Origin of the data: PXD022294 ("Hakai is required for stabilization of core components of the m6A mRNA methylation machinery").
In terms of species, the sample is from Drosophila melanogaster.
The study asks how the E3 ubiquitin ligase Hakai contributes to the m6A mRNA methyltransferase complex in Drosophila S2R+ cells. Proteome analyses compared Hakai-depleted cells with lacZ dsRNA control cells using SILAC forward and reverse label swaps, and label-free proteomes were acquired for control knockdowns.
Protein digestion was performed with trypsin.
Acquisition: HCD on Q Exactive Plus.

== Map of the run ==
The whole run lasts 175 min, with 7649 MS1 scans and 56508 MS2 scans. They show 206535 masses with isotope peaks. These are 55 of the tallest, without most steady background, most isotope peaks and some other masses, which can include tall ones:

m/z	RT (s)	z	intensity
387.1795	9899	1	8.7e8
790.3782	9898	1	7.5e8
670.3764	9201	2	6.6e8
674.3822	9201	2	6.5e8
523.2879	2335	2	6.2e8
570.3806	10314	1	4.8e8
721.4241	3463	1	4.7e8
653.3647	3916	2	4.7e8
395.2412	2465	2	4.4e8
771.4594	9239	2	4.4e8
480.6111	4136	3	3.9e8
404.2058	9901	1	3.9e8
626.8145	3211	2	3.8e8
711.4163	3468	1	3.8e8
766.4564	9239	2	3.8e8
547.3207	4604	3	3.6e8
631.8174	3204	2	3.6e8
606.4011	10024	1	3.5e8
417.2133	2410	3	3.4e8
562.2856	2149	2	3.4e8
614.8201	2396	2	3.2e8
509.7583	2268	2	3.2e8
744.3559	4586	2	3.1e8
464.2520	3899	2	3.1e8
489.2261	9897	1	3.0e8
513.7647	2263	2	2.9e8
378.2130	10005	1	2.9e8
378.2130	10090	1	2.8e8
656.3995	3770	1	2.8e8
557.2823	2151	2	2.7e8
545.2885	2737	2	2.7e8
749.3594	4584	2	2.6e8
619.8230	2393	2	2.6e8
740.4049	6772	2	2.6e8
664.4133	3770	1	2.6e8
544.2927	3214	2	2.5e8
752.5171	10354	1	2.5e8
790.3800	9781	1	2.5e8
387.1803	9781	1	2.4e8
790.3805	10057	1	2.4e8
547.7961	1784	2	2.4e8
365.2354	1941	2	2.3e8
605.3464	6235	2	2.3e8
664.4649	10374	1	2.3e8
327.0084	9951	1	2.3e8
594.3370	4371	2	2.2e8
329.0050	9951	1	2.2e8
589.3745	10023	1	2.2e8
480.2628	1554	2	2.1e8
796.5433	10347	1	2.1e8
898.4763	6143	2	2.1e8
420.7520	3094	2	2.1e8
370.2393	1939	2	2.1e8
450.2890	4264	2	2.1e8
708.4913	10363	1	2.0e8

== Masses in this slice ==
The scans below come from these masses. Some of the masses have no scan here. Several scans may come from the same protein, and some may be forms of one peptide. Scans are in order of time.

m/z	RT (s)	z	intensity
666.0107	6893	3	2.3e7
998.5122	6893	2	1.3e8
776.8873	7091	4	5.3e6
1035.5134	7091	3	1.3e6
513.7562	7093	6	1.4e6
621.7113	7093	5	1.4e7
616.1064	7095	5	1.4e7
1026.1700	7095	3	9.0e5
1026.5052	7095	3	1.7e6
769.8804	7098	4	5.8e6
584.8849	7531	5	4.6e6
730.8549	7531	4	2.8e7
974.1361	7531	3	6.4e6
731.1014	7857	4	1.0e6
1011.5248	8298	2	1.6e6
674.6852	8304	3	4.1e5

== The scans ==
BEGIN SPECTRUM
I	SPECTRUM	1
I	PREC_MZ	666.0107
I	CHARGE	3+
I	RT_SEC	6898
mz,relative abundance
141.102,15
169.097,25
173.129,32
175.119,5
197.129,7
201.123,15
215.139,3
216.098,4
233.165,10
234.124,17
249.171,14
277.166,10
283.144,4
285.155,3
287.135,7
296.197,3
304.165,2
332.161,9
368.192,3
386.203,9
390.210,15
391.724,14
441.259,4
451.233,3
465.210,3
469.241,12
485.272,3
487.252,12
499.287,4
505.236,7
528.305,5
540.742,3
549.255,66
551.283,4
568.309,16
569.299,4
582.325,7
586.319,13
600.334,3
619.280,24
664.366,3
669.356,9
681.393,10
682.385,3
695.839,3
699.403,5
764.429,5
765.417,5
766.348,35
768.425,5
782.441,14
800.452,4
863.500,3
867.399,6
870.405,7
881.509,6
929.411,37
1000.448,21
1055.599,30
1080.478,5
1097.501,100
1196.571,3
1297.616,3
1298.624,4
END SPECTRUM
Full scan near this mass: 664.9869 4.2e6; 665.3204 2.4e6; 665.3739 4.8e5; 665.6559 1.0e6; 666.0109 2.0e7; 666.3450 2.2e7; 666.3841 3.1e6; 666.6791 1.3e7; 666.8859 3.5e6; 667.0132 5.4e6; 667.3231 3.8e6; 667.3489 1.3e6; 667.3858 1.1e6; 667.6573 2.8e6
ID: TVTNAVITVPAYFNDSQR (prob. 0.99)
From: Heat shock 70 kDa protein cognate 4 (Hsc70-4, P11147)
Marked peaks: 141.102 int(PA-CO), 169.097 int(PA), 173.129 a2+, 175.119 y1+, 197.129 int(VP), 201.123 b2+, 215.139 int(IT), 216.098 int(TN), 285.155 int(NAV), 287.135 int(TNA), 332.161 int(PAY), 386.203 int(VTNA), 390.210 y3+, 465.210 y7++, 469.241 b5-H2O+, 487.252 b5+, 505.236 y4+, 540.742 y9-NH3++, 549.255 y9++, 568.309 b6-H2O+, 586.319 b6+, 619.280 y5+, 681.393 b7-H2O+, 699.403 b7+, 766.348 y6+, 782.441 b8-H2O+, 800.452 b8+, 881.509 b9-H2O+, 929.411 y7+, 1000.448 y8+, 1080.478 y9-NH3+, 1097.501 y9+, 1196.571 y10+, 1297.616 y11+, 1298.624 y11+ 13C

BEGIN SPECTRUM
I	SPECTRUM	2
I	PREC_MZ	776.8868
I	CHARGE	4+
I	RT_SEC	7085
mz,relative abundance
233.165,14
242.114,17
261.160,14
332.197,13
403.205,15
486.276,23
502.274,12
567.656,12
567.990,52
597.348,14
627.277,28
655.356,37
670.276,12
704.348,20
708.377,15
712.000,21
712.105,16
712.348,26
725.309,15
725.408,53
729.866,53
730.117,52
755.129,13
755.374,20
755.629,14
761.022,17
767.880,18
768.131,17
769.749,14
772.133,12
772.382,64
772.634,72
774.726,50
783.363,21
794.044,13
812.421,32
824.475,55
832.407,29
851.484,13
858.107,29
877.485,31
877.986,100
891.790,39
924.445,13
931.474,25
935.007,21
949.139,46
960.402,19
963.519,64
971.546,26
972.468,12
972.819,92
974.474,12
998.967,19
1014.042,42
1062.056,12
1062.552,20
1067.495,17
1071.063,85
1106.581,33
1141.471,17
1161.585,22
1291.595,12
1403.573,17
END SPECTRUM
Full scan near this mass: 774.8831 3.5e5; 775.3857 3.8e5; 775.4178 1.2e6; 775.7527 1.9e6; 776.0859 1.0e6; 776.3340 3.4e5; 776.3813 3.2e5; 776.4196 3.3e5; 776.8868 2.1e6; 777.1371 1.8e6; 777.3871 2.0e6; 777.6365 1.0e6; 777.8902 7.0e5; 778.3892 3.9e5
ID: STAGDTHLGGEDFDNR(+10)LVTHFVQEFK(+8)R(+10) (prob. 0.99)
From: Heat shock 70 kDa protein cognate 4 (Hsc70-4, P11147)
Marked peaks: 242.114 b3-H2O+, 486.276 y7++, 567.990 y13+++, 597.348 y4+, 655.356 y15+++, 670.276 b7+, 708.377 y5-NH3+, 712.000 b20+++, 712.105 y24++++, 725.408 y5+, 729.866 y25++++, 730.117 y25++++ 13C, 755.129 y26++++, 755.374 a8+, 761.022 b21+++, 772.382 precursor-H2O++++, 772.634 precursor-NH3++++, 774.726 y19+++, 783.363 b8+, 794.044 b22+++, 812.421 y20+++, 824.475 y6+, 851.484 y13++, 858.107 y21+++, 891.790 y22+++, 949.139 y24+++, 971.546 y7+, 972.819 y25+++, 998.967 b19++, 1067.495 b20++, 1141.471 b12+, 1161.585 y19++, 1403.573 b14+

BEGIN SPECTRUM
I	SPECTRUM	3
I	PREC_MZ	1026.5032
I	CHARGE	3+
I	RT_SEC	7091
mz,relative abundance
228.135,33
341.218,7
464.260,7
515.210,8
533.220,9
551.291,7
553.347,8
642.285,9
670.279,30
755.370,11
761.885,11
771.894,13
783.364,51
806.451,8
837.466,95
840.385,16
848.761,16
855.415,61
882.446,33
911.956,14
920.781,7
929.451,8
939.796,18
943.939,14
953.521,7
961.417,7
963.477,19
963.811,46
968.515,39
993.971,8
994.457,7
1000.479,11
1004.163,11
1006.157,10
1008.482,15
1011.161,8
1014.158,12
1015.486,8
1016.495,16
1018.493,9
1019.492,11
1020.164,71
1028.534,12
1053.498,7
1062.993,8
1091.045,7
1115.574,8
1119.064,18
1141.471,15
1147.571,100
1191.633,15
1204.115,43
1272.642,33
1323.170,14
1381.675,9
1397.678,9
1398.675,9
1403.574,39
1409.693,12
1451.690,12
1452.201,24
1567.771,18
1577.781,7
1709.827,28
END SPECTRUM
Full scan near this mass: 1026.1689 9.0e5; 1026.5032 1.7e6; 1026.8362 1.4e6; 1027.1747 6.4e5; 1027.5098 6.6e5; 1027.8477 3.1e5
ID: STAGDTHLGGEDFDNRLVTHFVQEFKR via the M+1 peak (prob. 0.90)
From: Heat shock 70 kDa protein cognate 4 (Hsc70-4, P11147)
Marked peaks: 228.135 int(VQ), 515.210 b6-H2O+, 533.220 b6+, 642.285 a7+, 670.279 b7+, 755.370 a8+, 783.364 b8+, 806.451 y6+, 837.466 y13++, 840.385 b9+, 939.796 y24+++, 953.521 y7+, 963.477 y25+++, 963.811 y25+++ 13C, 968.515 y15++, 993.971 b19++, 1020.164 precursor-H2O+++, 1119.064 y18++, 1141.471 b12+, 1147.571 y19++, 1191.633 y9+, 1204.115 y20++, 1272.642 y21++, 1323.170 y22++, 1403.574 b14+, 1451.690 b26++, 1452.201 b26++ 13C

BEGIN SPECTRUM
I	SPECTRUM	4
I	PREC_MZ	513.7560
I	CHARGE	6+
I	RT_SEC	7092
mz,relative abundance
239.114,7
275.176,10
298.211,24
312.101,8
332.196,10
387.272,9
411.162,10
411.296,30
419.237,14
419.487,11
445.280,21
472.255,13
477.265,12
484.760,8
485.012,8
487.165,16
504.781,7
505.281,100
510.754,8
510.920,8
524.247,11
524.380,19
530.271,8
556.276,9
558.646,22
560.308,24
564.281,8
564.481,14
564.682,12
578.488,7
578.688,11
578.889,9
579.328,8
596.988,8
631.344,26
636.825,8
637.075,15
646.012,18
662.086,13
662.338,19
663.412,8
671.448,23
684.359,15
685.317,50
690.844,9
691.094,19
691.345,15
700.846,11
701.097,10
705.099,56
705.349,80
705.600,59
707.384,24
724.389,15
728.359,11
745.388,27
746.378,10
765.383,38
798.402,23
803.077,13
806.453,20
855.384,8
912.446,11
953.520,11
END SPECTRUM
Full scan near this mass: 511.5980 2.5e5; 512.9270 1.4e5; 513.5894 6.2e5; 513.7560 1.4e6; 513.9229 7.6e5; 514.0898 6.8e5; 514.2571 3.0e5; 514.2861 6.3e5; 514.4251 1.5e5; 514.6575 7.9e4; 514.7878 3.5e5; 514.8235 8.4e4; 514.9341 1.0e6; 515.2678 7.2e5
ID: STAGDTHLGGEDFDNRLVTHFVQEFKR via the M+1 peak (prob. 0.90)
From: Heat shock 70 kDa protein cognate 4 (Hsc70-4, P11147)
Marked peaks: 477.265 y7++, 510.754 precursor-NH3^6, 510.920 precursor-NH3^6 13C, 558.646 y13+++, 579.328 y4+, 596.988 y14+++, 646.012 y15+++, 684.359 y16+++, 707.384 y5+, 746.378 y18+++, 765.383 y19+++, 803.077 y20+++, 806.453 y6+, 953.520 y7+

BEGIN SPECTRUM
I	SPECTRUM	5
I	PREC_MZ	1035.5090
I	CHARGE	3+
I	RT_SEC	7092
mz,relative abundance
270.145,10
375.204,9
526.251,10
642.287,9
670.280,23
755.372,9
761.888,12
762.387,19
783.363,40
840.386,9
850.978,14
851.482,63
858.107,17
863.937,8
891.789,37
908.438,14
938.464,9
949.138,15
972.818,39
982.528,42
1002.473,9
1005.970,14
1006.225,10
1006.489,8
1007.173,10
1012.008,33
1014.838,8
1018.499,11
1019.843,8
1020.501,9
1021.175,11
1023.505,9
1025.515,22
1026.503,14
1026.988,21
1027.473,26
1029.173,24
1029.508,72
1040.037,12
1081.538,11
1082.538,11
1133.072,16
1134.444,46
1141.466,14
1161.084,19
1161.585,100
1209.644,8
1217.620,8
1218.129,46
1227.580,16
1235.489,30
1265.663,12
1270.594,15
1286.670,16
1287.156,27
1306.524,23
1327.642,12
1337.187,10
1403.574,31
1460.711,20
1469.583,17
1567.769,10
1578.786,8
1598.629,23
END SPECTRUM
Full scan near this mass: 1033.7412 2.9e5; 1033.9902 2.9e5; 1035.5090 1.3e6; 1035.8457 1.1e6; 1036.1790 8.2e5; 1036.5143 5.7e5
The same neutral mass as scan 2, in a different charge state and at about the same time. The peaks in common include that scan's b7+, b8+, b12+, b14+, y13++, y19++, y24+++ and y25+++.
ID: STAGDTHLGGEDFDNR(+10)LVTHFVQEFK(+8)R(+10) (prob. 0.90)
From: Heat shock 70 kDa protein cognate 4 (Hsc70-4, P11147)
Marked peaks: 375.204 int(FVQ), 642.287 a7+, 670.280 b7+, 755.372 a8+, 783.363 b8+, 840.386 b9+, 851.482 y13++, 949.138 y24+++, 972.818 y25+++, 982.528 y15++, 1029.508 precursor-H2O+++, 1040.037 y16++, 1133.072 y18++, 1141.466 b12+, 1161.585 y19++, 1209.644 y9+, 1218.129 y20++, 1337.187 y22++, 1403.574 b14+, 1460.711 b26++

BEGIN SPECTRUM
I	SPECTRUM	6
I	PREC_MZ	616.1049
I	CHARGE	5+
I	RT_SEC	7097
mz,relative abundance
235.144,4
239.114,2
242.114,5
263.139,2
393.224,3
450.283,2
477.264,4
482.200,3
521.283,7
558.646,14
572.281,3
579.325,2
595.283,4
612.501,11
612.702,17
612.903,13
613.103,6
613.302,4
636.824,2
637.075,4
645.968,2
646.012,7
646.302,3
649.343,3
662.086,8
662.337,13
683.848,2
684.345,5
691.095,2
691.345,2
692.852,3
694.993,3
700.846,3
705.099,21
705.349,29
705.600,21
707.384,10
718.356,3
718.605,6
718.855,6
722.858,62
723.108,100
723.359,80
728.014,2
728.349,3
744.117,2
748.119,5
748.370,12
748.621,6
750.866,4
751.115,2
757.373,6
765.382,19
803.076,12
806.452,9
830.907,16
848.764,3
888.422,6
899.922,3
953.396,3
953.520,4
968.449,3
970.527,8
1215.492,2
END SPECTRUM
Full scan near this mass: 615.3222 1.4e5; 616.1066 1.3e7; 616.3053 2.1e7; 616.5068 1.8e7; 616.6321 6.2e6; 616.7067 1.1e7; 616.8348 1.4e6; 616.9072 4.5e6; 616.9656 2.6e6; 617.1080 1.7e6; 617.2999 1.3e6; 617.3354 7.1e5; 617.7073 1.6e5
Against scan 2, this peptide measures about 28.03 Da lighter. Moved by the same mass, divided by the ion's charge: scan 2's y13+++ to 558.646, y15+++ to 646.012, y19+++ to 765.382, y20+++ to 803.076, y21+++ to 848.764.
ID: STAGDTHLGGEDFDNRLVTHFVQEFKR (prob. 0.90)
From: Heat shock 70 kDa protein cognate 4 (Hsc70-4, P11147)
Marked peaks: 242.114 b3-H2O+, 450.283 y3+, 477.264 y7++, 558.646 y13+++, 579.325 y4+, 612.501 precursor-H2O^5, 612.702 precursor-NH3^5, 612.903 precursor-NH3^5 13C, 613.103 precursor-NH3^5 13C2, 613.302 precursor-NH3^5 13C3, 646.012 y15+++, 707.384 y5+, 765.382 y19+++, 803.076 y20+++, 806.452 y6+, 848.764 y21+++, 953.520 y7+

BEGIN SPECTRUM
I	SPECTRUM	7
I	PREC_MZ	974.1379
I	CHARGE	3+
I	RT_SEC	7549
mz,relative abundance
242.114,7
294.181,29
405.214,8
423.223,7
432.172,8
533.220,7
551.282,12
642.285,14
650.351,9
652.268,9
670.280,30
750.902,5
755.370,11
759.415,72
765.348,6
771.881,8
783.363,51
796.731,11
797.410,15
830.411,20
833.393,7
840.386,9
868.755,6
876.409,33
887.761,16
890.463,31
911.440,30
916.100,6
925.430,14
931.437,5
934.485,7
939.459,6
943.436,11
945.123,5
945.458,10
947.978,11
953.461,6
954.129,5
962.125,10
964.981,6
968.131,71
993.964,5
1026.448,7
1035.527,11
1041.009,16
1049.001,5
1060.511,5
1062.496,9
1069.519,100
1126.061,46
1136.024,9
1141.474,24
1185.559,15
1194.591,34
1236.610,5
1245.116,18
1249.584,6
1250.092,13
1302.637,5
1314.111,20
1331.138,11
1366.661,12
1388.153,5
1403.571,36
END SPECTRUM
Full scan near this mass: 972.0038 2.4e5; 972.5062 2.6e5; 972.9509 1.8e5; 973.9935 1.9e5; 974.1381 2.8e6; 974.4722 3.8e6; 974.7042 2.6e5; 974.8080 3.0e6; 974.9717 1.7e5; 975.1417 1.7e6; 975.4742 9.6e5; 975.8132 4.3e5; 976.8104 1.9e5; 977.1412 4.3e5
Against scan 6, the neutral mass is about 156.10 Da lighter. Shifted by that mass: scan 6's y3+ to 294.181 (y2+ here), y4+ to 423.223 (y3+ here), y5+ to 551.282 (y4+ here), y6+ to 650.351 (y5+ here).
ID: STAGDTHLGGEDFDNRLVTHFVQEFK (prob. 0.99)
From: Heat shock 70 kDa protein cognate 4 (Hsc70-4, P11147)
Marked peaks: 242.114 b3-H2O+, 294.181 y2+, 405.214 y3-H2O+, 423.223 y3+, 432.172 b5+, 533.220 b6+, 551.282 y4+, 642.285 a7+, 650.351 y5+, 652.268 b7-H2O+, 670.280 b7+, 750.902 y12-NH3++, 755.370 a8+, 759.415 y12++, 765.348 b8-H2O+, 783.363 b8+, 840.386 b9+, 887.761 y23+++, 890.463 y14++, 911.440 y24+++, 934.485 y7+, 939.459 y15-NH3++, 943.436 b18++, 945.123 y25+++, 945.458 y25+++ 13C, 947.978 y15++, 968.131 precursor-H2O+++, 993.964 b19++, 1026.448 b11+, 1035.527 y8+, 1041.009 y17++, 1060.511 y18-H2O++, 1062.496 b20++, 1069.519 y18++, 1126.061 y19++, 1136.024 b21++, 1141.474 b12+, 1185.559 b22++, 1194.591 y20++, 1236.610 y21-NH3++, 1245.116 y21++, 1249.584 b23++, 1250.092 b23++ 13C, 1302.637 y22++, 1314.111 b24++, 1331.138 y23++, 1366.661 y24++, 1403.571 b14+

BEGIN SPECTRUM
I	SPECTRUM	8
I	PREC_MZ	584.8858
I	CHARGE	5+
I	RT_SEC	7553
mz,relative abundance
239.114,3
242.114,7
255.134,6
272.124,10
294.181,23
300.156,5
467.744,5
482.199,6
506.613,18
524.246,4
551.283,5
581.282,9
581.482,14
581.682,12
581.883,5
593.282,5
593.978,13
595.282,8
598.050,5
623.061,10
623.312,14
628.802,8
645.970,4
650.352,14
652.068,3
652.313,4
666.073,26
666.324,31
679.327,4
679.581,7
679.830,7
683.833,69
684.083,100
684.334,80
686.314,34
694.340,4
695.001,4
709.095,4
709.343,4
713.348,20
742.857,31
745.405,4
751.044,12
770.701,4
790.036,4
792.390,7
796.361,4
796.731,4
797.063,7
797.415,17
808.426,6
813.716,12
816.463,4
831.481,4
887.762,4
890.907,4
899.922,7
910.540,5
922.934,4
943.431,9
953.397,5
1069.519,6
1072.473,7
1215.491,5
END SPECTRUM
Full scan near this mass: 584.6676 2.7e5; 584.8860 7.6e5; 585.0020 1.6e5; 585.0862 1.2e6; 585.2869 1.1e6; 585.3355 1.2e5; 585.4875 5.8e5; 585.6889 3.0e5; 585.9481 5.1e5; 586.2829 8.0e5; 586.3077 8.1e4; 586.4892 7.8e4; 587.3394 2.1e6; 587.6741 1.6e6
Same neutral mass as scan 7, at another charge and at about the same time. Shared peaks include scan 7's b18++, y2+, y4+, y5+, y18++ and y23+++.
ID: STAGDTHLGGEDFDNRLVTHFVQEFK (prob. 0.99)
From: Heat shock 70 kDa protein cognate 4 (Hsc70-4, P11147)
Marked peaks: 242.114 b3-H2O+, 294.181 y2+, 467.744 y7++, 506.613 y12+++, 551.283 y4+, 581.282 precursor-H2O^5, 581.482 precursor-NH3^5, 581.682 precursor-NH3^5 13C, 581.883 precursor-NH3^5 13C2, 593.978 y14+++, 650.352 y5+, 694.340 y17+++, 713.348 y18+++, 751.044 y19+++, 796.731 y20+++, 797.063 y20+++ 13C, 797.415 y6+, 887.762 y23+++, 943.431 b18++, 1069.519 y18++

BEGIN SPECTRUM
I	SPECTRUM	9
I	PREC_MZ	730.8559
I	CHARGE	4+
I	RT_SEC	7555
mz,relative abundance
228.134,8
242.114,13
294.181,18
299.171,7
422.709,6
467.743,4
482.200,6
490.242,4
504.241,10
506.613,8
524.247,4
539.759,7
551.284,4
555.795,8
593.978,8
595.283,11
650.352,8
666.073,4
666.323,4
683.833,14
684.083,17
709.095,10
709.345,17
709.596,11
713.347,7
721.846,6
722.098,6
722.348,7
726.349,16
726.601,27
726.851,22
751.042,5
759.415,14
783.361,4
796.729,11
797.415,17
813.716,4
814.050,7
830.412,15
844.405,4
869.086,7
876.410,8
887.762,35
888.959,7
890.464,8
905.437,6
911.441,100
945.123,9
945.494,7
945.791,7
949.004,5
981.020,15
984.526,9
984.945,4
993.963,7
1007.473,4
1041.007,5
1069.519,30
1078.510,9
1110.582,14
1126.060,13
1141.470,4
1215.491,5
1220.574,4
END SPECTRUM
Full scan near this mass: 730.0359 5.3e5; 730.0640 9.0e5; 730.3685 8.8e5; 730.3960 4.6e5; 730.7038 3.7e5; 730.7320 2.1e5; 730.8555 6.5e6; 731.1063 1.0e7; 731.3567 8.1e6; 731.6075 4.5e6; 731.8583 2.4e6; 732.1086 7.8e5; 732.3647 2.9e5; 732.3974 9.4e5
The same neutral mass as scan 8, in a different charge state and at about the same time. The peaks in common include scan 8's y7++, y12+++, y14+++, y18++, y18+++, y19+++, y20+++ and y23+++.
ID: STAGDTHLGGEDFDNRLVTHFVQEFK (prob. 0.99)
From: Heat shock 70 kDa protein cognate 4 (Hsc70-4, P11147)
Marked peaks: 228.134 int(VQ), 242.114 b3-H2O+, 294.181 y2+, 467.743 y7++, 506.613 y12+++, 551.284 y4+, 593.978 y14+++, 650.352 y5+, 666.073 y23++++, 666.323 y23++++ 13C, 683.833 y24++++, 684.083 y24++++ 13C, 709.095 y25++++, 709.345 y25++++ 13C, 709.596 y25++++ 13C2, 713.347 y18+++, 726.349 precursor-H2O++++, 726.601 precursor-NH3++++, 726.851 precursor-NH3++++ 13C, 751.042 y19+++, 759.415 y12++, 783.361 b8+, 796.729 y20+++, 797.415 y6+, 830.412 y21+++, 876.410 b24+++, 887.762 y23+++, 890.464 y14++, 911.441 y24+++, 945.123 y25+++, 993.963 b19++, 1041.007 y17++, 1069.519 y18++, 1126.060 y19++, 1141.470 b12+

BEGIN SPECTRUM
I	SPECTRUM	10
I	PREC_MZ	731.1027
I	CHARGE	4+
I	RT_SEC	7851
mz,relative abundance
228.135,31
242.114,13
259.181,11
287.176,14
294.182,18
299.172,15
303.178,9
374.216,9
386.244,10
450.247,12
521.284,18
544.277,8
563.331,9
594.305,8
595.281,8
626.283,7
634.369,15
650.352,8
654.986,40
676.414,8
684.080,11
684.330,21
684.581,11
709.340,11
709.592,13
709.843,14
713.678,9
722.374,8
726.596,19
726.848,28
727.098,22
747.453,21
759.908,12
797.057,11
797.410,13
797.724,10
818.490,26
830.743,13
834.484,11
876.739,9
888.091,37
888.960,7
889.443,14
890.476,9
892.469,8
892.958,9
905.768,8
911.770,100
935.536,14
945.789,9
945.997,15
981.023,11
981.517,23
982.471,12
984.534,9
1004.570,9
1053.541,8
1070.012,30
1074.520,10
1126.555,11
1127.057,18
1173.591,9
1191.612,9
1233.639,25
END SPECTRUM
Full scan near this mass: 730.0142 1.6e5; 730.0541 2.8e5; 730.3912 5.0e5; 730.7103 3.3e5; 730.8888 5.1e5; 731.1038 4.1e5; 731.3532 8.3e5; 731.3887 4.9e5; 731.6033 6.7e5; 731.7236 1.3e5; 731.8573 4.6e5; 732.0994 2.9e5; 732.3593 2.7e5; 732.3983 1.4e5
Compared with scan 9, the neutral mass is about 0.99 Da heavier. Shared peaks include that scan's y2+ and y5+. Moved by the same mass, divided by the ion's charge: scan 9's b24+++ to 876.739, y12++ to 759.908, y14+++ to 594.305, y18++ to 1070.012, y18+++ to 713.678.
ID: STAGDTHLGGEDFDN(deam)RLVTHFVQEFK (prob. 0.80)
From: Heat shock 70 kDa protein cognate 4 (Hsc70-4, P11147), if the peptide is right
Marked peaks: 228.135 int(LGG), 242.114 b3-H2O+, 294.182 y2+, 594.305 y14+++, 650.352 y5+, 684.080 y24++++, 684.330 y24++++ 13C, 684.581 y24++++ 13C2, 709.340 y25++++, 709.592 y25++++ 13C, 709.843 y25++++ 13C2, 713.678 y18+++, 726.596 precursor-H2O++++, 726.848 precursor-NH3++++, 727.098 precursor-NH3++++ 13C, 759.908 y12++, 797.057 y20+++, 830.743 y21+++, 876.739 b24+++, 888.091 y23+++, 911.770 y24+++, 1070.012 y18++, 1126.555 y19++, 1127.057 y19++ 13C

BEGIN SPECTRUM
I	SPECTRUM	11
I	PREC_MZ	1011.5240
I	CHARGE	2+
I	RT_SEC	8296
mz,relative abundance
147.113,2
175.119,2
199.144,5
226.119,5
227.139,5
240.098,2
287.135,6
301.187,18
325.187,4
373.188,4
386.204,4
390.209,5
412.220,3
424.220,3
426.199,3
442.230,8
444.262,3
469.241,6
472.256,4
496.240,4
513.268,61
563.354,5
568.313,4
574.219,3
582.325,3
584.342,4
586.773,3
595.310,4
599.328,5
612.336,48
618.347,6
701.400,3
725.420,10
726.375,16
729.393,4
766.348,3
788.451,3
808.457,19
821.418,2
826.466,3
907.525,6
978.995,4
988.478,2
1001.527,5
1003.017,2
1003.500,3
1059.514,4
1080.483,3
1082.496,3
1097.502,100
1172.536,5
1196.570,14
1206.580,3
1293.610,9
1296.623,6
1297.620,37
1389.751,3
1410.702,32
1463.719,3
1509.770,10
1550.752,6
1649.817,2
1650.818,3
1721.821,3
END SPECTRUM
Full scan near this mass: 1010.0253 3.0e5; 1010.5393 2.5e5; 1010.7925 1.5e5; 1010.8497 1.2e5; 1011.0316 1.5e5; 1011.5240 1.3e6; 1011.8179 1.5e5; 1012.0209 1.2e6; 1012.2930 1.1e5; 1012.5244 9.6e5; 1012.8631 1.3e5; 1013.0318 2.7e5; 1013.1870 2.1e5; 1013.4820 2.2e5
Relative to scan 1, the neutral mass is about 26.02 Da heavier. The peaks in common include scan 1's y1+, y3+, y6+, y9+, y10+ and y11+. Shifted by that mass: that scan's b2+ to 227.139, b5+ to 513.268, b6+ to 612.336, b7+ to 725.420, b8+ to 826.466.
ID: (+26)-TVTNAVITVPAYFNDSQR (prob. 0.85)
From: Heat shock 70 kDa protein cognate 4 (Hsc70-4, P11147)
Marked peaks: 175.119 y1+, 199.144 a2+, 227.139 b2+, 287.135 int(TNA), 373.188 y3-NH3+, 386.204 int(VTNA), 390.209 y3+, 424.220 b4-H2O+, 442.230 b4+, 496.240 b5-NH3+, 513.268 b5+, 584.342 a6+, 595.310 b6-NH3+, 612.336 b6+, 725.420 b7+, 766.348 y6+, 808.457 b8-H2O+, 826.466 b8+, 907.525 b9-H2O+, 1080.483 y9-NH3+, 1097.502 y9+, 1196.570 y10+, 1297.620 y11+, 1410.702 y12+, 1509.770 y13+

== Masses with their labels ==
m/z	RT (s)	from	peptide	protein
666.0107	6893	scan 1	TVTNAVITVPAYFNDSQR	Hsc70-4
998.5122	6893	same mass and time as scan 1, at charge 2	TVTNAVITVPAYFNDSQR	Hsc70-4
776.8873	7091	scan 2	STAGDTHLGGEDFDNR(+10)LVTHFVQEFK(+8)R(+10)	Hsc70-4
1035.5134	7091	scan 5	STAGDTHLGGEDFDNR(+10)LVTHFVQEFK(+8)R(+10)	Hsc70-4
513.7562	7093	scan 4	STAGDTHLGGEDFDNRLVTHFVQEFKR via the M+1 peak	Hsc70-4
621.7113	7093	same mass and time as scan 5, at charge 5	STAGDTHLGGEDFDNR(+10)LVTHFVQEFK(+8)R(+10)	Hsc70-4
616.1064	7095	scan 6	STAGDTHLGGEDFDNRLVTHFVQEFKR	Hsc70-4
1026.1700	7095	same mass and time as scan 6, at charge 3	STAGDTHLGGEDFDNRLVTHFVQEFKR	Hsc70-4
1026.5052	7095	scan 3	STAGDTHLGGEDFDNRLVTHFVQEFKR via the M+1 peak	Hsc70-4
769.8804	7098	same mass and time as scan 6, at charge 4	STAGDTHLGGEDFDNRLVTHFVQEFKR	Hsc70-4
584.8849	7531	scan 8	STAGDTHLGGEDFDNRLVTHFVQEFK	Hsc70-4
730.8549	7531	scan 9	STAGDTHLGGEDFDNRLVTHFVQEFK	Hsc70-4
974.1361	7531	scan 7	STAGDTHLGGEDFDNRLVTHFVQEFK	Hsc70-4
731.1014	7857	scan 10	STAGDTHLGGEDFDN(deam)RLVTHFVQEFK (uncertain)	Hsc70-4, if the peptide is right
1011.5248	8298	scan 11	(+26)-TVTNAVITVPAYFNDSQR	Hsc70-4
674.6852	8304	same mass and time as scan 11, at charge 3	(+26)-TVTNAVITVPAYFNDSQR	Hsc70-4

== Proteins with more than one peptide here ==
- Scans 1, 2, 3, 4, 5, 6, 7, 8, 9 and 11: 3 peptides of Heat shock 70 kDa protein cognate 4 (Hsc70-4, P11147). These scans cover residues 138-155 and 221-247 of its 651 residues. Scan 10 may belong here too.